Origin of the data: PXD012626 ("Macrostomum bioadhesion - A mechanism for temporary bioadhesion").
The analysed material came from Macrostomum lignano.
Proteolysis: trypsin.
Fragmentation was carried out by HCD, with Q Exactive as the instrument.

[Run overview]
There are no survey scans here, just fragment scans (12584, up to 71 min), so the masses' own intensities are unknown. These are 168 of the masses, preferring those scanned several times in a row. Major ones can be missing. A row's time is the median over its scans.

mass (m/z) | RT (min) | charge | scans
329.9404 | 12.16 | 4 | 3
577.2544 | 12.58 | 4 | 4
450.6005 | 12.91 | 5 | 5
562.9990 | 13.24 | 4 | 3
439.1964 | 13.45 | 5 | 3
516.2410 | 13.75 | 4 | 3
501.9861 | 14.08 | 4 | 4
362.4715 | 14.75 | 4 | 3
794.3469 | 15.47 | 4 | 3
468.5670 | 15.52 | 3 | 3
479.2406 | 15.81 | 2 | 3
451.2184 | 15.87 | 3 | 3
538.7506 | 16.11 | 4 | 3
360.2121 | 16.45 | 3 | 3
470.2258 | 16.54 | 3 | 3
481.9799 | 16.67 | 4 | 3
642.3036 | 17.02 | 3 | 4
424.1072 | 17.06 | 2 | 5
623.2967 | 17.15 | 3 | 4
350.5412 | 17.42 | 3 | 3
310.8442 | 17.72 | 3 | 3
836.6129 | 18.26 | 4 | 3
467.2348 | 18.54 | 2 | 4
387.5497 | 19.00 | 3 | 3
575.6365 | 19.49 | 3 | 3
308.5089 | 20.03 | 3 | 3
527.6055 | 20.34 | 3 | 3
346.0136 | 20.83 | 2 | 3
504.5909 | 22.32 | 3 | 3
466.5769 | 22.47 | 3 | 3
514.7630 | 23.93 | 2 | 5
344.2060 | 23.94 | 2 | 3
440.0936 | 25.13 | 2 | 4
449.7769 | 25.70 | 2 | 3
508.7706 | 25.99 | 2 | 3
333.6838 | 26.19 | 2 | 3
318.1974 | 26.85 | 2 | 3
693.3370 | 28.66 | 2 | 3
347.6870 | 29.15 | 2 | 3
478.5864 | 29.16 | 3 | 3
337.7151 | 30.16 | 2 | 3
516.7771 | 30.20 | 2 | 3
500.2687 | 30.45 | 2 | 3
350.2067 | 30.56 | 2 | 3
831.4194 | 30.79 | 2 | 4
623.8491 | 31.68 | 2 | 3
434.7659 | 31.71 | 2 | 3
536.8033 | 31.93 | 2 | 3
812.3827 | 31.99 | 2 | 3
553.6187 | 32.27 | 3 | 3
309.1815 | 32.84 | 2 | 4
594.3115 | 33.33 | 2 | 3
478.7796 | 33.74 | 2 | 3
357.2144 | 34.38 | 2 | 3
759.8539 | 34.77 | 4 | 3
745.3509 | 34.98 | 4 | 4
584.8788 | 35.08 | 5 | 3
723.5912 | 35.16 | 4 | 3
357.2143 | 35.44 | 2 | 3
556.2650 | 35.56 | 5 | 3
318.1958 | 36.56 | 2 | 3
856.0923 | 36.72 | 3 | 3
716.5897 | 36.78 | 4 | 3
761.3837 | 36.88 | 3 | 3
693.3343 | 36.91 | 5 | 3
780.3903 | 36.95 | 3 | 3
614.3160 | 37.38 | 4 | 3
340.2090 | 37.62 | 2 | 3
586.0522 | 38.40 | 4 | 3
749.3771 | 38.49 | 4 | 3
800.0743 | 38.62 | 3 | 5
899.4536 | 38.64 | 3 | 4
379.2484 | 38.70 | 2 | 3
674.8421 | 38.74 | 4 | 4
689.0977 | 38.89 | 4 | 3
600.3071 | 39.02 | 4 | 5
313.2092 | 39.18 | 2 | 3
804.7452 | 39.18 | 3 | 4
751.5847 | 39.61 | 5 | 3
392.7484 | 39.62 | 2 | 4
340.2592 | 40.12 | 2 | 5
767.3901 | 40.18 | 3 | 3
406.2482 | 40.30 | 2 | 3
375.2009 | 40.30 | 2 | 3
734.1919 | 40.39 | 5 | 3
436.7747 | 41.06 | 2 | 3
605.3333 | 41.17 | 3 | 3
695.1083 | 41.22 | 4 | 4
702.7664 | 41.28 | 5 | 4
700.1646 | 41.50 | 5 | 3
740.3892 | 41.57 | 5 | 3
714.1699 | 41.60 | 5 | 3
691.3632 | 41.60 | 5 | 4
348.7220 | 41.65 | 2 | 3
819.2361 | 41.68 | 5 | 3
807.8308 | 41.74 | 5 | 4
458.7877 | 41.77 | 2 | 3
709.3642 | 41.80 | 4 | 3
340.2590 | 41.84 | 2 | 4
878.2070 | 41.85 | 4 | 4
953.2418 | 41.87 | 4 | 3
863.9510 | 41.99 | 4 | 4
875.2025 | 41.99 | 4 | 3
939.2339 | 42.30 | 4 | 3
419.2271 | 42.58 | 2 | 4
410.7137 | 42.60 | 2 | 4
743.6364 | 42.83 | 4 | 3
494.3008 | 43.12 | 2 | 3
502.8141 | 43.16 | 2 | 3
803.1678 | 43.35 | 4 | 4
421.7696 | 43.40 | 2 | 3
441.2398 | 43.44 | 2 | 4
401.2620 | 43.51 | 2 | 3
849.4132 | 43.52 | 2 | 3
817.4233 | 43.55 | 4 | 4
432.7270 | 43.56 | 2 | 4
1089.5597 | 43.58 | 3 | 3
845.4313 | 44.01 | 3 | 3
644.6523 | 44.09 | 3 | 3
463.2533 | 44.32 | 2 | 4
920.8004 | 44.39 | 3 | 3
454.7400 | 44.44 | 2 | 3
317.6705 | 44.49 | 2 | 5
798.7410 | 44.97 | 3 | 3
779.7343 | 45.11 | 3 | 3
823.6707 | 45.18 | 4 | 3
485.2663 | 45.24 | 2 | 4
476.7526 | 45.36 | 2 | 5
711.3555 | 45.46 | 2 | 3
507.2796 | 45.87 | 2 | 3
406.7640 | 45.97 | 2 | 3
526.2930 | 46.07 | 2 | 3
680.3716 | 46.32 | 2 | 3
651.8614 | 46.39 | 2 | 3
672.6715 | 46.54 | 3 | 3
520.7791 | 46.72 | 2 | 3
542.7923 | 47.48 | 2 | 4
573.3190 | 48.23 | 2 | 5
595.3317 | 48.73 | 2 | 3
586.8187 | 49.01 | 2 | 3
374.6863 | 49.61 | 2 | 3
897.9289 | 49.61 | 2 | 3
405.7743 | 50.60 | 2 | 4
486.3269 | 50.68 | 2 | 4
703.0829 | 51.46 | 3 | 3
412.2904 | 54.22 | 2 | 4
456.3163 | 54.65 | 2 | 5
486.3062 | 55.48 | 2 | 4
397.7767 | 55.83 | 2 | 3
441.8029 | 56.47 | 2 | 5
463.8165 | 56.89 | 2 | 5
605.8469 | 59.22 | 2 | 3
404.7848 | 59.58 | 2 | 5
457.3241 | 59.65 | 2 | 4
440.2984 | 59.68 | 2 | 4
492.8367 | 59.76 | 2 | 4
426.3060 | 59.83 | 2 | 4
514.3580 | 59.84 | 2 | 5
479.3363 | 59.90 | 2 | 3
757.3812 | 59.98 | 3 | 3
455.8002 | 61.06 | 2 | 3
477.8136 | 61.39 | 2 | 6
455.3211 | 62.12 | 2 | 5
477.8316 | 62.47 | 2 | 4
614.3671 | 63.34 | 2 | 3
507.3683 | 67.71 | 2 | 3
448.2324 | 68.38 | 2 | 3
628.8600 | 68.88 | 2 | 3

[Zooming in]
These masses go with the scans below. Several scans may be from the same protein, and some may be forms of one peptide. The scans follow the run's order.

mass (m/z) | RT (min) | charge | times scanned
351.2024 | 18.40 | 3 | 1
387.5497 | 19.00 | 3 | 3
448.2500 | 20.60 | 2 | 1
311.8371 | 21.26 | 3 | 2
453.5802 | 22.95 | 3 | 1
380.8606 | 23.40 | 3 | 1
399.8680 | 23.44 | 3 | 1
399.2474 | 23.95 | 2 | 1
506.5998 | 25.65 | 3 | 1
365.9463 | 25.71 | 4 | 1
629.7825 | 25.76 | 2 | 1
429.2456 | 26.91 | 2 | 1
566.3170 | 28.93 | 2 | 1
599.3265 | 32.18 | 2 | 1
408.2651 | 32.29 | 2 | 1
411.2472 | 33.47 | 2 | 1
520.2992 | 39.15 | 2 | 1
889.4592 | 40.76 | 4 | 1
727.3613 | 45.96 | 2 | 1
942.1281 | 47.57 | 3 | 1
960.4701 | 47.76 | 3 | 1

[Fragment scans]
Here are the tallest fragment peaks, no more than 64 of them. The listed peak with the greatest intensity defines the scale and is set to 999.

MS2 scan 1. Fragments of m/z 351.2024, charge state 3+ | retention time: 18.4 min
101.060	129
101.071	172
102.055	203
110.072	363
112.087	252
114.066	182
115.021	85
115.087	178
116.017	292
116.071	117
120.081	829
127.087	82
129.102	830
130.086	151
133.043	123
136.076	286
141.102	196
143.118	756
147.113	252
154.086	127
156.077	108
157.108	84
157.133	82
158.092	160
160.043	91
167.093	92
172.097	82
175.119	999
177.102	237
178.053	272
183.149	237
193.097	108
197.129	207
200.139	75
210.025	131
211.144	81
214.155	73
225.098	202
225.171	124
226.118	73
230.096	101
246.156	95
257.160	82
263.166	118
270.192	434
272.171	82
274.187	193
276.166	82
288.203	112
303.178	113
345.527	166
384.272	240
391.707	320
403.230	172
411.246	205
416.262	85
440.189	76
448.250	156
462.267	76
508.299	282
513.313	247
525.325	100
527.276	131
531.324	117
Putative peptide: RLPC[+57.0215]PPRR [possible] or RIPC[+57.0215]PPRR [possible]
Mass alone cannot separate the I and L versions.
Source protein: VWFA domain-containing protein (A0A1I8JFZ9)
Annotation under the best match:
101.060	129	unknown
101.071	172	unknown
102.055	203	unknown
110.072	363	unknown
112.087	252	imm R-NH3
114.066	182	unknown
115.021	85	unknown
115.087	178	unknown
116.017	292	unknown
116.071	117	unknown
120.081	829	unknown
127.087	82	b2-NH3++
129.102	830	unknown
130.086	151	unknown
133.043	123	imm C(cam)
136.076	286	unknown
141.102	196	unknown
143.118	756	unknown
147.113	252	unknown
154.086	127	unknown
156.077	108	unknown
157.108	84	y1-H2O
157.133	82	unknown
158.092	160	y1-NH3
160.043	91	unknown
167.093	92	unknown
172.097	82	unknown
175.119	999	y1
177.102	237	unknown
178.053	272	unknown
183.149	237	unknown
193.097	108	unknown
197.129	207	unknown
200.139	75	unknown
210.025	131	unknown
211.144	81	unknown
214.155	73	unknown
225.098	202	unknown
225.171	124	unknown
226.118	73	unknown
230.096	101	unknown
246.156	95	unknown
257.160	82	unknown
263.166	118	y4++
270.192	434	b2
272.171	82	unknown
274.187	193	unknown
276.166	82	unknown
288.203	112	unknown
303.178	113	unknown
345.527	166	p-NH3+++
384.272	240	unknown
391.707	320	y6++
403.230	172	unknown
411.246	205	y3-NH3
416.262	85	unknown
440.189	76	unknown
448.250	156	y7++
462.267	76	unknown
508.299	282	y4-NH3
513.313	247	unknown
525.325	100	y4
527.276	131	b4
531.324	117	unknown

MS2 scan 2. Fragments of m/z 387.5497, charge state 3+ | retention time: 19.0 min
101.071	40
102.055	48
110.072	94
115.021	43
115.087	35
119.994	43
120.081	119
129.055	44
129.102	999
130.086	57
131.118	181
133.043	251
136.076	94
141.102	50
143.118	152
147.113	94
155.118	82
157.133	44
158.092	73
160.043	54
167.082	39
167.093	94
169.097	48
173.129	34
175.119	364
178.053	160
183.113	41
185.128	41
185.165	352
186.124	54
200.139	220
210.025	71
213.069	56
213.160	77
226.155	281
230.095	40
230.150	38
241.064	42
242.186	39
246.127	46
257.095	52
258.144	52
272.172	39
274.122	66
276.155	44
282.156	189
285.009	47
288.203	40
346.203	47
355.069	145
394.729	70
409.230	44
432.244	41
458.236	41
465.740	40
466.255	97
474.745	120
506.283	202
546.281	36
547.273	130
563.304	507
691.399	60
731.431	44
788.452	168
Putative peptide: VLC[+57.0215]PKPPH[+57.0215]R [likely]
Source protein: VWFA domain-containing protein (A0A1I8JFZ9), if the peptide is right
Annotation:
101.071	40	unknown
102.055	48	unknown
110.072	94	imm H
115.021	43	unknown
115.087	35	unknown
119.994	43	unknown
120.081	119	unknown
129.055	44	unknown
129.102	999	unknown
130.086	57	unknown
131.118	181	unknown
133.043	251	imm C(cam)
136.076	94	unknown
141.102	50	unknown
143.118	152	unknown
147.113	94	unknown
155.118	82	unknown
157.133	44	unknown
158.092	73	y1-NH3
160.043	54	unknown
167.082	39	unknown
167.093	94	unknown
169.097	48	unknown
173.129	34	unknown
175.119	364	y1
178.053	160	unknown
183.113	41	unknown
185.128	41	unknown
185.165	352	a2
186.124	54	unknown
200.139	220	unknown
210.025	71	unknown
213.069	56	unknown
213.160	77	b2
226.155	281	unknown
230.095	40	unknown
230.150	38	unknown
241.064	42	unknown
242.186	39	unknown
246.127	46	unknown
257.095	52	unknown
258.144	52	unknown
272.172	39	unknown
274.122	66	unknown
276.155	44	unknown
282.156	189	y4++
285.009	47	unknown
288.203	40	unknown
346.203	47	y5++
355.069	145	unknown
394.729	70	y6++
409.230	44	unknown
432.244	41	unknown
458.236	41	unknown
465.740	40	unknown
466.255	97	y3
474.745	120	y7++
506.283	202	unknown
546.281	36	y4-NH3
547.273	130	unknown
563.304	507	y4
691.399	60	y5
731.431	44	unknown
788.452	168	y6

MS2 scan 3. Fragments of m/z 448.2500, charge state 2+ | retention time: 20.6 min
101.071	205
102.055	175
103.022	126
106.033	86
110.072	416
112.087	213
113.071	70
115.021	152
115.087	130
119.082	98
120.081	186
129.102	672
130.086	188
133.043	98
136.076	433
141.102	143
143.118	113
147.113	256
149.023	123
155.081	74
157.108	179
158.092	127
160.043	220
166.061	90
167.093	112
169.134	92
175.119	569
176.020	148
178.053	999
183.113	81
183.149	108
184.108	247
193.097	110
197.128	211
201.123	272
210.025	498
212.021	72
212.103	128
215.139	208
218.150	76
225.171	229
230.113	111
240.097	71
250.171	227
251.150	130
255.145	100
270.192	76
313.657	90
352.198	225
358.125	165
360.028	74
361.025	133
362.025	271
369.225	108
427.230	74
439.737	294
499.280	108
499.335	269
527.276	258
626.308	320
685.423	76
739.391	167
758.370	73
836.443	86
Putative peptide: RLPC[+57.0215]PPR [possible] or RIPC[+57.0215]PPR [possible]
Mass alone cannot separate the I and L versions.
Source protein: VWFA domain-containing protein (A0A1I8JFZ9)
Annotation under the best match:
101.071	205	unknown
102.055	175	unknown
103.022	126	unknown
106.033	86	unknown
110.072	416	unknown
112.087	213	imm R-NH3
113.071	70	unknown
115.021	152	unknown
115.087	130	unknown
119.082	98	unknown
120.081	186	unknown
129.102	672	unknown
130.086	188	unknown
133.043	98	imm C(cam)
136.076	433	unknown
141.102	143	unknown
143.118	113	unknown
147.113	256	unknown
149.023	123	unknown
155.081	74	unknown
157.108	179	y1-H2O
158.092	127	y1-NH3
160.043	220	unknown
166.061	90	unknown
167.093	112	unknown
169.134	92	unknown
175.119	569	y1
176.020	148	unknown
178.053	999	unknown
183.113	81	unknown
183.149	108	unknown
184.108	247	unknown
193.097	110	unknown
197.128	211	unknown
201.123	272	unknown
210.025	498	unknown
212.021	72	unknown
212.103	128	unknown
215.139	208	unknown
218.150	76	unknown
225.171	229	unknown
230.113	111	unknown
240.097	71	unknown
250.171	227	unknown
251.150	130	unknown
255.145	100	y2-NH3
270.192	76	b2
313.657	90	y5++
352.198	225	y3-NH3
358.125	165	unknown
360.028	74	unknown
361.025	133	unknown
362.025	271	unknown
369.225	108	y3
427.230	74	unknown
439.737	294	p-NH3++
499.280	108	a4
499.335	269	unknown
527.276	258	b4
626.308	320	y5
685.423	76	unknown
739.391	167	y6
758.370	73	unknown
836.443	86	unknown

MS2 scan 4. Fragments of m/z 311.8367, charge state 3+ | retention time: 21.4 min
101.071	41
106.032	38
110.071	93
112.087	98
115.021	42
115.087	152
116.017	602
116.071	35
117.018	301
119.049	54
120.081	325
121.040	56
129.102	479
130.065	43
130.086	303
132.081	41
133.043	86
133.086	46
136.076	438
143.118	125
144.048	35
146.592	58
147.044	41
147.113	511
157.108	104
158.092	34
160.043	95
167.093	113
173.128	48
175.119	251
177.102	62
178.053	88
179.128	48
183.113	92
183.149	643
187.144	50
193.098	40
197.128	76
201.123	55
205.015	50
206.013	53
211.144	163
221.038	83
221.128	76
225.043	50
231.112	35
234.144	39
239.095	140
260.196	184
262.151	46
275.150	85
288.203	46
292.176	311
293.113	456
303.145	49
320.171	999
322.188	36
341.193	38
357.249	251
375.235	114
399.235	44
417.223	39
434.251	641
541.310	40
Putative peptide: RYPC[+57.0215]PIK [confident]
Source protein: VWFA domain-containing protein (A0A1I8JFZ9)
Annotation:
101.071	41	unknown
106.032	38	unknown
110.071	93	unknown
112.087	98	imm R-NH3
115.021	42	unknown
115.087	152	unknown
116.017	602	unknown
116.071	35	unknown
117.018	301	unknown
119.049	54	unknown
120.081	325	unknown
121.040	56	unknown
129.102	479	y1-H2O
130.065	43	unknown
130.086	303	y1-NH3
132.081	41	unknown
133.043	86	imm C(cam)
133.086	46	unknown
136.076	438	imm Y
143.118	125	unknown
144.048	35	unknown
146.592	58	unknown
147.044	41	unknown
147.113	511	y1
157.108	104	unknown
158.092	34	unknown
160.043	95	unknown
167.093	113	unknown
173.128	48	unknown
175.119	251	unknown
177.102	62	unknown
178.053	88	unknown
179.128	48	y3++
183.113	92	unknown
183.149	643	unknown
187.144	50	unknown
193.098	40	unknown
197.128	76	unknown
201.123	55	unknown
205.015	50	unknown
206.013	53	unknown
211.144	163	unknown
221.038	83	unknown
221.128	76	unknown
225.043	50	unknown
231.112	35	unknown
234.144	39	unknown
239.095	140	unknown
260.196	184	y2
262.151	46	unknown
275.150	85	unknown
288.203	46	unknown
292.176	311	a2
293.113	456	unknown
303.145	49	b2-NH3
320.171	999	b2
322.188	36	unknown
341.193	38	unknown
357.249	251	y3
375.235	114	unknown
399.235	44	unknown
417.223	39	b3
434.251	641	unknown
541.310	40	unknown

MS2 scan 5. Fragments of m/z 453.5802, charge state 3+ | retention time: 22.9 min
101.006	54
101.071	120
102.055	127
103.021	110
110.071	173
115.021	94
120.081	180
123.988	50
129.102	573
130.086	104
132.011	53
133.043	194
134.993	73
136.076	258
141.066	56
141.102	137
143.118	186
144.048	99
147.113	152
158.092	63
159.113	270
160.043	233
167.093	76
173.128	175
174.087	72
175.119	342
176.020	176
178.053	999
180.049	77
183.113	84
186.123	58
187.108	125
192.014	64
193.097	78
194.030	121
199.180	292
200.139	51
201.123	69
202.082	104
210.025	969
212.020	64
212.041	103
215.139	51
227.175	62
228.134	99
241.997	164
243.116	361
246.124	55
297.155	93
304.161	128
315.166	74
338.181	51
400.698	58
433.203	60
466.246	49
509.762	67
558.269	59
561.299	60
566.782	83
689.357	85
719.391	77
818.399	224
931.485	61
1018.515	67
Putative peptide: ILNSIEQKEER [confident]
Source protein: 14-3-3 protein epsilon (BOX15_Mlig008321g2, A0A267G3S1)
Annotation:
101.006	54	unknown
101.071	120	imm Q
102.055	127	imm E
103.021	110	unknown
110.071	173	unknown
115.021	94	unknown
120.081	180	unknown
123.988	50	unknown
129.102	573	unknown
130.086	104	unknown
132.011	53	unknown
133.043	194	unknown
134.993	73	unknown
136.076	258	unknown
141.066	56	unknown
141.102	137	unknown
143.118	186	unknown
144.048	99	unknown
147.113	152	unknown
158.092	63	y1-NH3
159.113	270	unknown
160.043	233	unknown
167.093	76	unknown
173.128	175	unknown
174.087	72	unknown
175.119	342	y1
176.020	176	unknown
178.053	999	unknown
180.049	77	unknown
183.113	84	unknown
186.123	58	unknown
187.108	125	unknown
192.014	64	unknown
193.097	78	unknown
194.030	121	unknown
199.180	292	a2
200.139	51	unknown
201.123	69	unknown
202.082	104	unknown
210.025	969	unknown
212.020	64	unknown
212.041	103	unknown
215.139	51	unknown
227.175	62	b2
228.134	99	unknown
241.997	164	unknown
243.116	361	unknown
246.124	55	unknown
297.155	93	unknown
304.161	128	y2
315.166	74	unknown
338.181	51	unknown
400.698	58	y6-H2O++
433.203	60	y3
466.246	49	y7++
509.762	67	y8++
558.269	59	y9-NH3++
561.299	60	y4
566.782	83	y9++
689.357	85	y5
719.391	77	unknown
818.399	224	y6
931.485	61	y7
1018.515	67	y8

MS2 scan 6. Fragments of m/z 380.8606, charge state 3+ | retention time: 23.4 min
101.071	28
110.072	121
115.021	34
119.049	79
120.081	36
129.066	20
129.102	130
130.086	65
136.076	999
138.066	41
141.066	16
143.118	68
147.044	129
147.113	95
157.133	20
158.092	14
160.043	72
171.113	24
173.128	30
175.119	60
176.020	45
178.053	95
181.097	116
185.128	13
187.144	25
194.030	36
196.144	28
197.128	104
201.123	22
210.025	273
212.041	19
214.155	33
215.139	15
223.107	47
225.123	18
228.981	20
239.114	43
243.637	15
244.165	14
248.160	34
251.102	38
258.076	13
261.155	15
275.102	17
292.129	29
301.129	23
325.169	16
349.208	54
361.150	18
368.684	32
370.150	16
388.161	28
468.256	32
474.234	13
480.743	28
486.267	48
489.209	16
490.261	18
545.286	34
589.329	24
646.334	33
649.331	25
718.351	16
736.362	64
Putative peptide: YQLSYHTTK [confident]
Source protein: VWFA domain-containing protein (A0A1I8JFZ9)
Annotation:
101.071	28	imm Q
110.072	121	imm H
115.021	34	unknown
119.049	79	unknown
120.081	36	unknown
129.066	20	unknown
129.102	130	y1-H2O
130.086	65	y1-NH3
136.076	999	imm Y
138.066	41	unknown
141.066	16	unknown
143.118	68	unknown
147.044	129	unknown
147.113	95	y1
157.133	20	unknown
158.092	14	unknown
160.043	72	unknown
171.113	24	unknown
173.128	30	int LS-CO
175.119	60	unknown
176.020	45	unknown
178.053	95	unknown
181.097	116	unknown
185.128	13	unknown
187.144	25	unknown
194.030	36	unknown
196.144	28	unknown
197.128	104	unknown
201.123	22	int LS
210.025	273	unknown
212.041	19	unknown
214.155	33	unknown
215.139	15	unknown
223.107	47	int SY-CO
225.123	18	unknown
228.981	20	unknown
239.114	43	int HT
243.637	15	y4++
244.165	14	unknown
248.160	34	y2
251.102	38	int SY
258.076	13	unknown
261.155	15	unknown
275.102	17	b2-NH3
292.129	29	b2
301.129	23	int YH
325.169	16	y5++
349.208	54	y3
361.150	18	unknown
368.684	32	y6++
370.150	16	int SYH-H2O
388.161	28	int SYH
468.256	32	y4-H2O
474.234	13	b4-H2O
480.743	28	y8-NH3++
486.267	48	y4
489.209	16	int SYHT
490.261	18	unknown
545.286	34	unknown
589.329	24	unknown
646.334	33	unknown
649.331	25	y5
718.351	16	y6-H2O
736.362	64	y6

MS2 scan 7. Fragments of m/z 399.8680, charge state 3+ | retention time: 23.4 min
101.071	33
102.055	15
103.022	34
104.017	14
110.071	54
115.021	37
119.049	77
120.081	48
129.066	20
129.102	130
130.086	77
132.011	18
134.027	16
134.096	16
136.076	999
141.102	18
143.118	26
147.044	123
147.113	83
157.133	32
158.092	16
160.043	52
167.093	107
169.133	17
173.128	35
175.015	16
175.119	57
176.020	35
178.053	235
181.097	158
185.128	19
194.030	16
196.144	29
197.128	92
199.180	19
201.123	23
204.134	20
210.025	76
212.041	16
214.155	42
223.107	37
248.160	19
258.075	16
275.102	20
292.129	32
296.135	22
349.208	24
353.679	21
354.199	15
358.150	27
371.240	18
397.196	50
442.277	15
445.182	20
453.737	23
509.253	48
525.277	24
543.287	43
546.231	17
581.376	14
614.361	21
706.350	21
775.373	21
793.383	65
Relative to scan 6, the neutral mass is about 57.02 Da heavier. The peaks in common include scan 6's b2, y1, y2 and y3. Moved by the same mass, divided by the ion's charge: scan 6's y4 to 543.287, y5 to 706.350, y5++ to 353.679, y6 to 793.383, y6++ to 397.196.
Putative peptide: YQLSYH[+57.0215]TTK [probable]
Source protein: VWFA domain-containing protein (A0A1I8JFZ9)
Annotation:
101.071	33	imm Q
102.055	15	unknown
103.022	34	unknown
104.017	14	unknown
110.071	54	imm H
115.021	37	unknown
119.049	77	unknown
120.081	48	unknown
129.066	20	unknown
129.102	130	y1-H2O
130.086	77	y1-NH3
132.011	18	unknown
134.027	16	unknown
134.096	16	unknown
136.076	999	imm Y
141.102	18	unknown
143.118	26	unknown
147.044	123	unknown
147.113	83	y1
157.133	32	unknown
158.092	16	unknown
160.043	52	unknown
167.093	107	unknown
169.133	17	unknown
173.128	35	int LS-CO
175.015	16	unknown
175.119	57	unknown
176.020	35	unknown
178.053	235	unknown
181.097	158	unknown
185.128	19	unknown
194.030	16	unknown
196.144	29	unknown
197.128	92	unknown
199.180	19	unknown
201.123	23	int LS
204.134	20	unknown
210.025	76	unknown
212.041	16	unknown
214.155	42	unknown
223.107	37	unknown
248.160	19	y2
258.075	16	unknown
275.102	20	b2-NH3
292.129	32	b2
296.135	22	int H[+57.0215]T
349.208	24	y3
353.679	21	y5++
354.199	15	unknown
358.150	27	int YH[+57.0215]
371.240	18	unknown
397.196	50	y6++
442.277	15	unknown
445.182	20	int SYH[+57.0215]
453.737	23	y7++
509.253	48	y8-NH3++
525.277	24	y4-H2O
543.287	43	y4
546.231	17	int SYH[+57.0215]T
581.376	14	unknown
614.361	21	unknown
706.350	21	y5
775.373	21	y6-H2O
793.383	65	y6

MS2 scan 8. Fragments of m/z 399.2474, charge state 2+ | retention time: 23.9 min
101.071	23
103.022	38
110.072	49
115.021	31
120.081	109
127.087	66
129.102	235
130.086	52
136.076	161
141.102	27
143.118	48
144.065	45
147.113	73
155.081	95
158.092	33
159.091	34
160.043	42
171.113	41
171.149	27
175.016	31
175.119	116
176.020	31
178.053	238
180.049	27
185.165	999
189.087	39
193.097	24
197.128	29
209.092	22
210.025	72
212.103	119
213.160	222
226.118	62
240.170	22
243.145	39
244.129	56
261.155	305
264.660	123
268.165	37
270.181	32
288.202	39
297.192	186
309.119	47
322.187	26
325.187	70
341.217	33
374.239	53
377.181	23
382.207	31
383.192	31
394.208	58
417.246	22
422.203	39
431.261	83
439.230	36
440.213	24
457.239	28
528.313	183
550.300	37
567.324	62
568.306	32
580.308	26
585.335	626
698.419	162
Putative peptide: VLGPGLNK [confident]
Source protein: Ribosomal protein (BOX15_Mlig004111g1, A0A267F4L9)
Annotation:
101.071	23	unknown
103.022	38	unknown
110.072	49	unknown
115.021	31	unknown
120.081	109	unknown
127.087	66	int GP-CO
129.102	235	y1-H2O
130.086	52	y1-NH3
136.076	161	unknown
141.102	27	unknown
143.118	48	int LG-CO
144.065	45	unknown
147.113	73	y1
155.081	95	int GP
158.092	33	unknown
159.091	34	unknown
160.043	42	unknown
171.113	41	int LG
171.149	27	unknown
175.016	31	unknown
175.119	116	unknown
176.020	31	unknown
178.053	238	unknown
180.049	27	unknown
185.165	999	a2
189.087	39	unknown
193.097	24	unknown
197.128	29	unknown
209.092	22	unknown
210.025	72	unknown
212.103	119	int GPG
213.160	222	b2
226.118	62	unknown
240.170	22	unknown
243.145	39	y2-H2O
244.129	56	y2-NH3
261.155	305	y2
264.660	123	y5++
268.165	37	int LGP
270.181	32	b3
288.202	39	unknown
297.192	186	unknown
309.119	47	unknown
322.187	26	unknown
325.187	70	int LGPG
341.217	33	unknown
374.239	53	y3
377.181	23	unknown
382.207	31	int PGLN
383.192	31	unknown
394.208	58	unknown
417.246	22	unknown
422.203	39	unknown
431.261	83	y4
439.230	36	unknown
440.213	24	unknown
457.239	28	unknown
528.313	183	y5
550.300	37	unknown
567.324	62	unknown
568.306	32	y6-NH3
580.308	26	unknown
585.335	626	y6
698.419	162	y7

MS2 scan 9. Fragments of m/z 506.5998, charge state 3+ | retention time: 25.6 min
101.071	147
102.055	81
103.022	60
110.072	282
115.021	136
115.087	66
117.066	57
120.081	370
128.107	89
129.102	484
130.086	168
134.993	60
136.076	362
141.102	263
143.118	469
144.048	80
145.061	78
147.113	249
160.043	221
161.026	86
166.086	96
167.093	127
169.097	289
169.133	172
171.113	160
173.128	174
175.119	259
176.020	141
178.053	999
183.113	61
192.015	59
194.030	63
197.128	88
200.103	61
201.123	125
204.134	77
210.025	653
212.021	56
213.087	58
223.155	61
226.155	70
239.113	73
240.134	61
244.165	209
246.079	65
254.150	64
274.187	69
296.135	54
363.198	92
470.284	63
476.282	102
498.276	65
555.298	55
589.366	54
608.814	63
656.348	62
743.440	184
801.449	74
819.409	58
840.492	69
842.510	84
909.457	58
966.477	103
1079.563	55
Putative peptide: not identified

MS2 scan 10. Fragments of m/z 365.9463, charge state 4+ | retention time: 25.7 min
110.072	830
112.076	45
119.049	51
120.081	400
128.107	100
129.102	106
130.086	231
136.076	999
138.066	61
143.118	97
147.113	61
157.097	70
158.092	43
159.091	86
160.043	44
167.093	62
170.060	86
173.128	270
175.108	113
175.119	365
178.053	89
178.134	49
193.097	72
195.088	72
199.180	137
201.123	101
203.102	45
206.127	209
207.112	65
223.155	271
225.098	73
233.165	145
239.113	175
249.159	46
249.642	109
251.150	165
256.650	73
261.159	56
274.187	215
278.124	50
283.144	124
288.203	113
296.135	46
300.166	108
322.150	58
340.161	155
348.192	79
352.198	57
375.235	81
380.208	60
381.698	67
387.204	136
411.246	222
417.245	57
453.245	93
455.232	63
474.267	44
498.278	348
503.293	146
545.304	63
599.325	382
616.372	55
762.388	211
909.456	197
Putative peptide: VTTHIFYTSHVR [confident]
Source protein: VWFA domain-containing protein (A0A1I8JFZ9)
Annotation:
110.072	830	imm H
112.076	45	unknown
119.049	51	unknown
120.081	400	imm F
128.107	100	unknown
129.102	106	unknown
130.086	231	unknown
136.076	999	imm Y
138.066	61	unknown
143.118	97	unknown
147.113	61	unknown
157.097	70	unknown
158.092	43	y1-NH3
159.091	86	unknown
160.043	44	unknown
167.093	62	unknown
170.060	86	unknown
173.128	270	a2
175.108	113	int TT-CO
175.119	365	y1
178.053	89	unknown
178.134	49	unknown
193.097	72	unknown
195.088	72	unknown
199.180	137	unknown
201.123	101	b2
203.102	45	int TT
206.127	209	y3++
207.112	65	unknown
223.155	271	int HI-CO
225.098	73	int SH
233.165	145	int IF-CO
239.113	175	int TH
249.159	46	unknown
249.642	109	y4++
251.150	165	int HI
256.650	73	unknown
261.159	56	int IF
274.187	215	y2
278.124	50	unknown
283.144	124	unknown
288.203	113	unknown
296.135	46	unknown
300.166	108	y5++
322.150	58	int TTH-H2O
340.161	155	int TTH
348.192	79	unknown
352.198	57	int THI
375.235	81	unknown
380.208	60	unknown
381.698	67	y6++
387.204	136	y9+++
411.246	222	y3
417.245	57	unknown
453.245	93	int TTHI
455.232	63	y7++
474.267	44	unknown
498.278	348	y4
503.293	146	unknown
545.304	63	unknown
599.325	382	y5
616.372	55	unknown
762.388	211	y6
909.456	197	y7

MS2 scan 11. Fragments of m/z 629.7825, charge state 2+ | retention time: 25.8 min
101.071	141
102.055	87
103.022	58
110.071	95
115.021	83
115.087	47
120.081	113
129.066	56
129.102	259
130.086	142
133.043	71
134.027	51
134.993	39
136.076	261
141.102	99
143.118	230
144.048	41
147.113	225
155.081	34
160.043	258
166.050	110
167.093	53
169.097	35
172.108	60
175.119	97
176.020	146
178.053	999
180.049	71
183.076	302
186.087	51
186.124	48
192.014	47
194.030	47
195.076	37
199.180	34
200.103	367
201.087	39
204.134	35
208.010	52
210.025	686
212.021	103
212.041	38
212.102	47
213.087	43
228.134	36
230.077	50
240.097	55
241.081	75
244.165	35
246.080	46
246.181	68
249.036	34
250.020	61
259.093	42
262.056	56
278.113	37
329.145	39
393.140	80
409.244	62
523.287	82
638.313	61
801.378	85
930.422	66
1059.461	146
Putative peptide: AQEEYDNYVK [confident]
Source protein: Enkurin domain-containing protein (A0A1I8IGU2)
Annotation:
101.071	141	imm Q
102.055	87	imm E
103.022	58	unknown
110.071	95	unknown
115.021	83	unknown
115.087	47	unknown
120.081	113	unknown
129.066	56	unknown
129.102	259	y1-H2O
130.086	142	y1-NH3
133.043	71	unknown
134.027	51	unknown
134.993	39	unknown
136.076	261	imm Y
141.102	99	unknown
143.118	230	unknown
144.048	41	unknown
147.113	225	y1
155.081	34	unknown
160.043	258	unknown
166.050	110	unknown
167.093	53	unknown
169.097	35	unknown
172.108	60	a2
175.119	97	unknown
176.020	146	unknown
178.053	999	unknown
180.049	71	unknown
183.076	302	b2-NH3
186.087	51	unknown
186.124	48	unknown
192.014	47	unknown
194.030	47	unknown
195.076	37	unknown
199.180	34	unknown
200.103	367	b2
201.087	39	unknown
204.134	35	unknown
208.010	52	unknown
210.025	686	unknown
212.021	103	unknown
212.041	38	unknown
212.102	47	unknown
213.087	43	unknown
228.134	36	unknown
230.077	50	unknown
240.097	55	unknown
241.081	75	unknown
244.165	35	unknown
246.080	46	unknown
246.181	68	y2
249.036	34	unknown
250.020	61	unknown
259.093	42	unknown
262.056	56	unknown
278.113	37	unknown
329.145	39	b3
393.140	80	int YDN
409.244	62	y3
523.287	82	y4
638.313	61	y5
801.378	85	y6
930.422	66	y7
1059.461	146	y8

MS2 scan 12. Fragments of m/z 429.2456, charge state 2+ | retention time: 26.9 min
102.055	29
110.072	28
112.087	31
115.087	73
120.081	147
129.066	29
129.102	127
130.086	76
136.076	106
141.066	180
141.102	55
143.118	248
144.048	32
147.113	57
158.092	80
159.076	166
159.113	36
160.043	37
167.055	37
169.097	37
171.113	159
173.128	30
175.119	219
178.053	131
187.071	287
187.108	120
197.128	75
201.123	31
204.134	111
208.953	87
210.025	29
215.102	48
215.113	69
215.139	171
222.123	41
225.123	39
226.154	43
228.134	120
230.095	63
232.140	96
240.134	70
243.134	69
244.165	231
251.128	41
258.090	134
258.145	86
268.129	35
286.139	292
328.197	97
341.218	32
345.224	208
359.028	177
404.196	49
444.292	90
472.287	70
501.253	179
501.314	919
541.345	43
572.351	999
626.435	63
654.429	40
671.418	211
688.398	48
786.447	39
Putative peptide: ADVAGVIGR [confident]
Source protein: UPAR/Ly6 domain-containing protein (BOX15_Mlig028996g3, A0A267FPX0)
Annotation:
102.055	29	unknown
110.072	28	unknown
112.087	31	imm R-NH3
115.087	73	unknown
120.081	147	unknown
129.066	29	int AG
129.102	127	unknown
130.086	76	unknown
136.076	106	unknown
141.066	180	unknown
141.102	55	unknown
143.118	248	int VA-CO
144.048	32	unknown
147.113	57	unknown
158.092	80	y1-NH3
159.076	166	a2
159.113	36	unknown
160.043	37	unknown
167.055	37	unknown
169.097	37	unknown
171.113	159	int VA
173.128	30	unknown
175.119	219	y1
178.053	131	unknown
187.071	287	b2
187.108	120	int DV-CO
197.128	75	unknown
201.123	31	unknown
204.134	111	unknown
208.953	87	unknown
210.025	29	unknown
215.102	48	int DV
215.113	69	y2-NH3
215.139	171	unknown
222.123	41	unknown
225.123	39	unknown
226.154	43	unknown
228.134	120	int VAG
230.095	63	unknown
232.140	96	y2
240.134	70	unknown
243.134	69	unknown
244.165	231	unknown
251.128	41	unknown
258.090	134	unknown
258.145	86	a3
268.129	35	b3-H2O
286.139	292	b3
328.197	97	y3-NH3
341.218	32	int AGVI
345.224	208	y3
359.028	177	unknown
404.196	49	unknown
444.292	90	y4
472.287	70	unknown
501.253	179	unknown
501.314	919	y5
541.345	43	unknown
572.351	999	y6
626.435	63	unknown
654.429	40	unknown
671.418	211	y7
688.398	48	unknown
786.447	39	y8

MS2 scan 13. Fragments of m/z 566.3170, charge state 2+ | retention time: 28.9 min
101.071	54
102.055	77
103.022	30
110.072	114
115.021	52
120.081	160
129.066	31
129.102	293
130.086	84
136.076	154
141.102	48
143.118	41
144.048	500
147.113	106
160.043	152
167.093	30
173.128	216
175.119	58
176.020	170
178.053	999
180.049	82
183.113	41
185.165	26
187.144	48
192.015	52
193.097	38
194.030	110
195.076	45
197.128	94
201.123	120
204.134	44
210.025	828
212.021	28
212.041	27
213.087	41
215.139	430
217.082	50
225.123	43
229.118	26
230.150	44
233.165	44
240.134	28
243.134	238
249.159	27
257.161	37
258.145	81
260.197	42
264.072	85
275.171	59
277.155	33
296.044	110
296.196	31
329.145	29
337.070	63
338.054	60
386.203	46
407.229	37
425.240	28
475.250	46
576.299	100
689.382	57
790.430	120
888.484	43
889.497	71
Putative peptide: no peptide assigned

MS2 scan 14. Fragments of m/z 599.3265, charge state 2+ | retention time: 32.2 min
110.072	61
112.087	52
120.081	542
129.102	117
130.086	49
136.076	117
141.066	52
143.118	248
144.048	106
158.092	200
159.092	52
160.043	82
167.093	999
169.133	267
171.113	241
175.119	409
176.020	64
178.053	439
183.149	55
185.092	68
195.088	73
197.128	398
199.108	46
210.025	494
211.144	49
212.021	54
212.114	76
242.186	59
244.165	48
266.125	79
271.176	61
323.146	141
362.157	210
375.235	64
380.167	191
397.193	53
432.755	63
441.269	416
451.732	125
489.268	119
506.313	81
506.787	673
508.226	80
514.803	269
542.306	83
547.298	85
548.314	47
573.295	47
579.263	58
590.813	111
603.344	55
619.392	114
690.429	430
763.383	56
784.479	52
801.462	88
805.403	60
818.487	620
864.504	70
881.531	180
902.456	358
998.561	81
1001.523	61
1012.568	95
Putative peptide: VPVPSDIDISR [confident]
Source protein: C-1-tetrahydrofolate synthase, cytoplasmic (BOX15_Mlig000257g1, A0A267H0D7)
Annotation:
110.072	61	unknown
112.087	52	imm R-NH3
120.081	542	unknown
129.102	117	unknown
130.086	49	unknown
136.076	117	unknown
141.066	52	unknown
143.118	248	unknown
144.048	106	unknown
158.092	200	y1-NH3
159.092	52	unknown
160.043	82	unknown
167.093	999	unknown
169.133	267	a2
171.113	241	unknown
175.119	409	y1
176.020	64	unknown
178.053	439	unknown
183.149	55	unknown
185.092	68	unknown
195.088	73	unknown
197.128	398	b2
199.108	46	unknown
210.025	494	unknown
211.144	49	unknown
212.021	54	unknown
212.114	76	unknown
242.186	59	unknown
244.165	48	unknown
266.125	79	unknown
271.176	61	unknown
323.146	141	unknown
362.157	210	unknown
375.235	64	y3
380.167	191	unknown
397.193	53	unknown
432.755	63	unknown
441.269	416	unknown
451.732	125	y8++
489.268	119	unknown
506.313	81	unknown
506.787	673	unknown
508.226	80	unknown
514.803	269	unknown
542.306	83	unknown
547.298	85	unknown
548.314	47	unknown
573.295	47	unknown
579.263	58	unknown
590.813	111	p-NH3++
603.344	55	y5
619.392	114	unknown
690.429	430	unknown
763.383	56	unknown
784.479	52	unknown
801.462	88	unknown
805.403	60	y7
818.487	620	unknown
864.504	70	unknown
881.531	180	unknown
902.456	358	y8
998.561	81	unknown
1001.523	61	y9
1012.568	95	unknown

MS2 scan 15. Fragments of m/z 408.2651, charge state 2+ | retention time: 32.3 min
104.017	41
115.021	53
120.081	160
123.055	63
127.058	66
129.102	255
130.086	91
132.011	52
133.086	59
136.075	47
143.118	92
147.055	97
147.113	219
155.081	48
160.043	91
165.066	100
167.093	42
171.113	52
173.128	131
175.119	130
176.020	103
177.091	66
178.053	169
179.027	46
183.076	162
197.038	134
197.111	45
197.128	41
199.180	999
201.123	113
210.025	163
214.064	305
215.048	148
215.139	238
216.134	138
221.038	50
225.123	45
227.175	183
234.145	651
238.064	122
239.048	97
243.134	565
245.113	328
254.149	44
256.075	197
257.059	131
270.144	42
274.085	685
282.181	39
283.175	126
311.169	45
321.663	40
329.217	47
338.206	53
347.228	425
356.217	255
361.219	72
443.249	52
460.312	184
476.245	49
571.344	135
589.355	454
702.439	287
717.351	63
Putative peptide: IIEILSK [confident]
Source protein: VWFA domain-containing protein (A0A1I8JFZ9)
Annotation:
104.017	41	unknown
115.021	53	unknown
120.081	160	unknown
123.055	63	unknown
127.058	66	unknown
129.102	255	y1-H2O
130.086	91	y1-NH3
132.011	52	unknown
133.086	59	unknown
136.075	47	unknown
143.118	92	unknown
147.055	97	unknown
147.113	219	y1
155.081	48	unknown
160.043	91	unknown
165.066	100	unknown
167.093	42	unknown
171.113	52	unknown
173.128	131	int LS-CO
175.119	130	unknown
176.020	103	unknown
177.091	66	unknown
178.053	169	unknown
179.027	46	unknown
183.076	162	unknown
197.038	134	unknown
197.111	45	unknown
197.128	41	unknown
199.180	999	a2
201.123	113	int LS
210.025	163	unknown
214.064	305	unknown
215.048	148	unknown
215.139	238	int IE-CO
216.134	138	y2-H2O
221.038	50	unknown
225.123	45	int IE-H2O
227.175	183	b2
234.145	651	y2
238.064	122	unknown
239.048	97	unknown
243.134	565	int IE
245.113	328	unknown
254.149	44	unknown
256.075	197	unknown
257.059	131	unknown
270.144	42	unknown
274.085	685	unknown
282.181	39	unknown
283.175	126	unknown
311.169	45	unknown
321.663	40	unknown
329.217	47	y3-H2O
338.206	53	b3-H2O
347.228	425	y3
356.217	255	b3
361.219	72	unknown
443.249	52	int EILS
460.312	184	y4
476.245	49	unknown
571.344	135	y5-H2O
589.355	454	y5
702.439	287	y6
717.351	63	unknown

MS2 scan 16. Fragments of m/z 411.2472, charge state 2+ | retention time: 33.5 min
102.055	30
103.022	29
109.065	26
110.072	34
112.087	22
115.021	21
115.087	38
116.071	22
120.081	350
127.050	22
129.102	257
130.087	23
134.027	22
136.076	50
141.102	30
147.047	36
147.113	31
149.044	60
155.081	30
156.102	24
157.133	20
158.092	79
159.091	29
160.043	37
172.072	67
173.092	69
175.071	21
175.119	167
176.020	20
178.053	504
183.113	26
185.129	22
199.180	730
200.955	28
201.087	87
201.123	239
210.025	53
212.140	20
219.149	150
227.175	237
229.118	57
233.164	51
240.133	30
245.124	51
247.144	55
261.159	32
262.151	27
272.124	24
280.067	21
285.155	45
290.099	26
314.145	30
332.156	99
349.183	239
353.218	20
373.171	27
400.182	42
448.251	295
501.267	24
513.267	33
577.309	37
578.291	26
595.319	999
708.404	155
Putative peptide: LLFVSSR [confident]
Source protein: VWFA domain-containing protein (A0A1I8JFZ9)
Annotation:
102.055	30	unknown
103.022	29	unknown
109.065	26	unknown
110.072	34	unknown
112.087	22	imm R-NH3
115.021	21	unknown
115.087	38	unknown
116.071	22	unknown
120.081	350	imm F
127.050	22	unknown
129.102	257	unknown
130.087	23	unknown
134.027	22	unknown
136.076	50	unknown
141.102	30	unknown
147.047	36	unknown
147.113	31	unknown
149.044	60	unknown
155.081	30	unknown
156.102	24	unknown
157.133	20	unknown
158.092	79	y1-NH3
159.091	29	unknown
160.043	37	unknown
172.072	67	unknown
173.092	69	unknown
175.071	21	int SS
175.119	167	y1
176.020	20	unknown
178.053	504	unknown
183.113	26	unknown
185.129	22	unknown
199.180	730	a2
200.955	28	unknown
201.087	87	unknown
201.123	239	unknown
210.025	53	unknown
212.140	20	unknown
219.149	150	int FV-CO
227.175	237	b2
229.118	57	unknown
233.164	51	int LF-CO
240.133	30	unknown
245.124	51	y2-NH3
247.144	55	int FV
261.159	32	int LF
262.151	27	y2
272.124	24	unknown
280.067	21	unknown
285.155	45	unknown
290.099	26	unknown
314.145	30	unknown
332.156	99	y3-NH3
349.183	239	y3
353.218	20	unknown
373.171	27	unknown
400.182	42	unknown
448.251	295	y4
501.267	24	unknown
513.267	33	unknown
577.309	37	y5-H2O
578.291	26	y5-NH3
595.319	999	y5
708.404	155	y6

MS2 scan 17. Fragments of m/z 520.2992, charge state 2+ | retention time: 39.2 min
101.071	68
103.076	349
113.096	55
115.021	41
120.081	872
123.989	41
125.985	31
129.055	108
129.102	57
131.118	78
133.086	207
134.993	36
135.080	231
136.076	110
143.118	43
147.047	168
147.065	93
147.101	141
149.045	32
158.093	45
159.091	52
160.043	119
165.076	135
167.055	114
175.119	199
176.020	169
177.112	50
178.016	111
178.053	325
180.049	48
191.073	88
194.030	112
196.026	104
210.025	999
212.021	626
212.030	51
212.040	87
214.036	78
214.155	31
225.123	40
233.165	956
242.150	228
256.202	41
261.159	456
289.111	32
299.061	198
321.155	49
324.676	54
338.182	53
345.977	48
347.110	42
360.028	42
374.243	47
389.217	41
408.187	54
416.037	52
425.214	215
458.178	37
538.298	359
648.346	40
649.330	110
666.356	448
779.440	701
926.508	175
Putative peptide: LFLQISYR [confident]
Source protein: VWFA domain-containing protein (A0A1I8JFZ9)
Annotation:
101.071	68	imm Q
103.076	349	unknown
113.096	55	unknown
115.021	41	unknown
120.081	872	imm F
123.989	41	unknown
125.985	31	unknown
129.055	108	unknown
129.102	57	unknown
131.118	78	unknown
133.086	207	unknown
134.993	36	unknown
135.080	231	unknown
136.076	110	imm Y
143.118	43	unknown
147.047	168	unknown
147.065	93	unknown
147.101	141	unknown
149.045	32	unknown
158.093	45	y1-NH3
159.091	52	unknown
160.043	119	unknown
165.076	135	unknown
167.055	114	unknown
175.119	199	y1
176.020	169	unknown
177.112	50	unknown
178.016	111	unknown
178.053	325	unknown
180.049	48	unknown
191.073	88	unknown
194.030	112	unknown
196.026	104	unknown
210.025	999	unknown
212.021	626	unknown
212.030	51	unknown
212.040	87	unknown
214.036	78	unknown
214.155	31	int LQ-CO
225.123	40	unknown
233.165	956	a2
242.150	228	int LQ
256.202	41	unknown
261.159	456	b2
289.111	32	unknown
299.061	198	unknown
321.155	49	y2-NH3
324.676	54	y5-H2O++
338.182	53	y2
345.977	48	unknown
347.110	42	unknown
360.028	42	unknown
374.243	47	b3
389.217	41	int FLQ
408.187	54	y3-NH3
416.037	52	unknown
425.214	215	y3
458.178	37	unknown
538.298	359	y4
648.346	40	y5-H2O
649.330	110	y5-NH3
666.356	448	y5
779.440	701	y6
926.508	175	y7

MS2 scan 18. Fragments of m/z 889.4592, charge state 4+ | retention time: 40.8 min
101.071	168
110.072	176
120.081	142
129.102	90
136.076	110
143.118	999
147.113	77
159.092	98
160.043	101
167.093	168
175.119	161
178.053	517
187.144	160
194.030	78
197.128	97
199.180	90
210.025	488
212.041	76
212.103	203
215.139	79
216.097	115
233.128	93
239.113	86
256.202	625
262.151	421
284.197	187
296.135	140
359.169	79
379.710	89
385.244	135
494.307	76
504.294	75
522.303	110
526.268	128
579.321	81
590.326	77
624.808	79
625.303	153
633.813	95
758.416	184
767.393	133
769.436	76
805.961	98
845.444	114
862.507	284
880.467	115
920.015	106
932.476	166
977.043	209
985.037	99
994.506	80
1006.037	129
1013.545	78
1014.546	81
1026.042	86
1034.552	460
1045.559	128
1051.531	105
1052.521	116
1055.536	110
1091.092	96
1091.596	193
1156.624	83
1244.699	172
Putative peptide: unidentified

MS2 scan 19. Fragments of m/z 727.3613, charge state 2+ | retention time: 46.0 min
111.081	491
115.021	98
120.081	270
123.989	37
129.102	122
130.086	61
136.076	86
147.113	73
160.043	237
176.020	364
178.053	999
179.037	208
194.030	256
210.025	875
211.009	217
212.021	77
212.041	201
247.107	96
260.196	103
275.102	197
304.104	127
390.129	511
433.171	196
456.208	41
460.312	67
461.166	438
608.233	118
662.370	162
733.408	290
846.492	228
Putative peptide: [-17.0265]-QYDAFLASDSIIK [confident]
Source protein: Ribosomal protein (BOX15_Mlig004111g1, A0A267F4L9)
Annotation:
111.081	491	unknown
115.021	98	unknown
120.081	270	imm F
123.989	37	unknown
129.102	122	y1-H2O
130.086	61	y1-NH3
136.076	86	imm Y
147.113	73	y1
160.043	237	unknown
176.020	364	unknown
178.053	999	unknown
179.037	208	unknown
194.030	256	unknown
210.025	875	unknown
211.009	217	unknown
212.021	77	unknown
212.041	201	unknown
247.107	96	a2
260.196	103	y2
275.102	197	b2
304.104	127	unknown
390.129	511	b3
433.171	196	a4
456.208	41	unknown
460.312	67	y4
461.166	438	b4
608.233	118	b5
662.370	162	y6
733.408	290	y7
846.492	228	y8

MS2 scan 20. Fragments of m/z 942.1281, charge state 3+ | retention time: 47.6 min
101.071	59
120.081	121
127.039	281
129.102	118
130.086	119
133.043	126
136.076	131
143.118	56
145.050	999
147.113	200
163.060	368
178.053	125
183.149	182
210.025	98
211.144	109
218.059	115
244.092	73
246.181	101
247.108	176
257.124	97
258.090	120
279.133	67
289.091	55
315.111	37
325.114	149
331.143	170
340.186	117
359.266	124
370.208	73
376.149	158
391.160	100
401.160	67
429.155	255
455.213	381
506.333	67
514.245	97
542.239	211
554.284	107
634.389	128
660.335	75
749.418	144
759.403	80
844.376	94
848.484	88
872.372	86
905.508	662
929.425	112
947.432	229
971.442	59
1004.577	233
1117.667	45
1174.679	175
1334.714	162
Putative peptide: YTEPIEDVPC[+57.0215]GNIC[+57.0215]GLVGVDQFLVK with an M+2 precursor [likely] or YTEPIEDVPC[+57.0215]GN[+0.9840]IC[+57.0215]GLVGVDQFLVK with an M+1 precursor [unlikely]
The 1 Da shift has two readings: isotope or deamidation.
Source protein: Tr-type G domain-containing protein (A0A1I8GCB3)
Annotation under the best match:
101.071	59	imm Q
120.081	121	imm F
127.039	281	unknown
129.102	118	y1-H2O
130.086	119	y1-NH3
133.043	126	imm C(cam)
136.076	131	imm Y
143.118	56	unknown
145.050	999	unknown
147.113	200	y1
163.060	368	unknown
178.053	125	unknown
183.149	182	unknown
210.025	98	unknown
211.144	109	unknown
218.059	115	unknown
244.092	73	unknown
246.181	101	y2
247.108	176	b2-H2O
257.124	97	unknown
258.090	120	unknown
279.133	67	unknown
289.091	55	unknown
315.111	37	int PC[+57.0215]G
325.114	149	unknown
331.143	170	int IC[+57.0215]G
340.186	117	int EPI
359.266	124	y3
370.208	73	unknown
376.149	158	b3-H2O
391.160	100	int DQF
401.160	67	unknown
429.155	255	int PC[+57.0215]GN
455.213	381	int PIED
506.333	67	y4
514.245	97	unknown
542.239	211	int PC[+57.0215]GNI
554.284	107	int PIEDV
634.389	128	y5
660.335	75	unknown
749.418	144	y6
759.403	80	unknown
844.376	94	unknown
848.484	88	y7
872.372	86	unknown
905.508	662	y8
929.425	112	b8-H2O
947.432	229	b8
971.442	59	unknown
1004.577	233	y9
1117.667	45	y10
1174.679	175	y11
1334.714	162	y12

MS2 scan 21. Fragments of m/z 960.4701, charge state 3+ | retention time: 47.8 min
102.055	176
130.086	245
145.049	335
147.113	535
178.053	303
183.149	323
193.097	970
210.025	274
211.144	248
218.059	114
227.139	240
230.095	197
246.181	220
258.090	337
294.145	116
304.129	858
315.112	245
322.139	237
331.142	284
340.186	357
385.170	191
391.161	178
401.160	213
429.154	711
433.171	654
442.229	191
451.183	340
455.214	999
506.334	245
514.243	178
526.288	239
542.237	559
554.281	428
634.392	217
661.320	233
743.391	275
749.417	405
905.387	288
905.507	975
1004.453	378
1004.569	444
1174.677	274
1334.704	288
Putative peptide: [+57.0215]-YTEPIEDVPC[+57.0215]GNIC[+57.0215]GLVGVDQFLVK [likely]
Source protein: Tr-type G domain-containing protein (A0A1I8GCB3), if the peptide is right
Annotation:
102.055	176	imm E
130.086	245	y1-NH3
145.049	335	unknown
147.113	535	y1
178.053	303	unknown
183.149	323	int PI-CO
193.097	970	a1
210.025	274	unknown
211.144	248	int PI
218.059	114	int C[+57.0215]G
227.139	240	unknown
230.095	197	int PC[+57.0215]-CO
246.181	220	y2
258.090	337	int PC[+57.0215]
294.145	116	a2
304.129	858	b2-H2O
315.112	245	int PC[+57.0215]G
322.139	237	b2
331.142	284	int IC[+57.0215]G
340.186	357	int EPI
385.170	191	unknown
391.161	178	int DQF
401.160	213	unknown
429.154	711	int PC[+57.0215]GN
433.171	654	b3-H2O
442.229	191	unknown
451.183	340	b3
455.214	999	int PIED
506.334	245	y4
514.243	178	unknown
526.288	239	unknown
542.237	559	int PC[+57.0215]GNI
554.281	428	int PIEDV
634.392	217	y5
661.320	233	b5
743.391	275	unknown
749.417	405	y6
905.387	288	b7
905.507	975	y8
1004.453	378	b8
1004.569	444	y9
1174.677	274	y11
1334.704	288	y12

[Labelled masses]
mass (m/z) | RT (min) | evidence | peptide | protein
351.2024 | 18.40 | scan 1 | RLPC[+57.0215]PPRR (I or L uncertain) | VWFA domain-containing protein (A0A1I8JFZ9)
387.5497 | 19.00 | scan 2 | VLC[+57.0215]PKPPH[+57.0215]R (uncertain) | VWFA domain-containing protein (A0A1I8JFZ9), if the peptide is right
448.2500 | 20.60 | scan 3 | RLPC[+57.0215]PPR (I or L uncertain) | VWFA domain-containing protein (A0A1I8JFZ9)
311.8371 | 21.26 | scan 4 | RYPC[+57.0215]PIK | VWFA domain-containing protein (A0A1I8JFZ9)
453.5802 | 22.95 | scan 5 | ILNSIEQKEER | 14-3-3 protein epsilon (A0A267G3S1)
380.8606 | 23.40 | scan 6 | YQLSYHTTK | VWFA domain-containing protein (A0A1I8JFZ9)
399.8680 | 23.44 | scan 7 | YQLSYH[+57.0215]TTK | VWFA domain-containing protein (A0A1I8JFZ9)
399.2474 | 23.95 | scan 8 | VLGPGLNK | Ribosomal protein (A0A267F4L9)
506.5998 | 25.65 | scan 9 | unknown | -
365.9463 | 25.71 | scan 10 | VTTHIFYTSHVR | VWFA domain-containing protein (A0A1I8JFZ9)
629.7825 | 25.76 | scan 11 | AQEEYDNYVK | Enkurin domain-containing protein (A0A1I8IGU2)
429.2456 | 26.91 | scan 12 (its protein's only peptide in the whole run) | ADVAGVIGR | UPAR/Ly6 domain-containing protein (A0A267FPX0) (rests on one peptide)
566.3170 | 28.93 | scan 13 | unknown | -
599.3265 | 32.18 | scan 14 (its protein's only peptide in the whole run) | VPVPSDIDISR | C-1-tetrahydrofolate synthase, cytoplasmic (A0A267H0D7) (rests on one peptide)
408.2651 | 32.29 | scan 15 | IIEILSK | VWFA domain-containing protein (A0A1I8JFZ9)
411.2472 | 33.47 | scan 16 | LLFVSSR | VWFA domain-containing protein (A0A1I8JFZ9)
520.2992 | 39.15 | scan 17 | LFLQISYR | VWFA domain-containing protein (A0A1I8JFZ9)
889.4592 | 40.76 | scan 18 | unknown | -
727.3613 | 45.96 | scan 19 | [-17.0265]-QYDAFLASDSIIK | Ribosomal protein (A0A267F4L9)
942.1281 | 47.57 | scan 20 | YTEPIEDVPC[+57.0215]GNIC[+57.0215]GLVGVDQFLVK with an M+2 precursor (uncertain) | Tr-type G domain-containing protein (A0A1I8GCB3)
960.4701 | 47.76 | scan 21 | [+57.0215]-YTEPIEDVPC[+57.0215]GNIC[+57.0215]GLVGVDQFLVK (uncertain) | Tr-type G domain-containing protein (A0A1I8GCB3), if the peptide is right

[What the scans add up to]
- Scans 1, 3, 4, 6, 7, 10, 15, 16 and 17: 8 peptides of VWFA domain-containing protein (A0A1I8JFZ9). These scans cover residues 1257-1265, 1419-1426, 1468-1479, 1547-1553, 1655-1662, 4832-4838 and 4924-4930 of its 5061 residues. Scan 2 may belong here too.
- Scans 8 and 19: 2 peptides of Ribosomal protein (BOX15_Mlig004111g1, A0A267F4L9). These scans cover residues 108-120 and 125-132 of its 219 residues.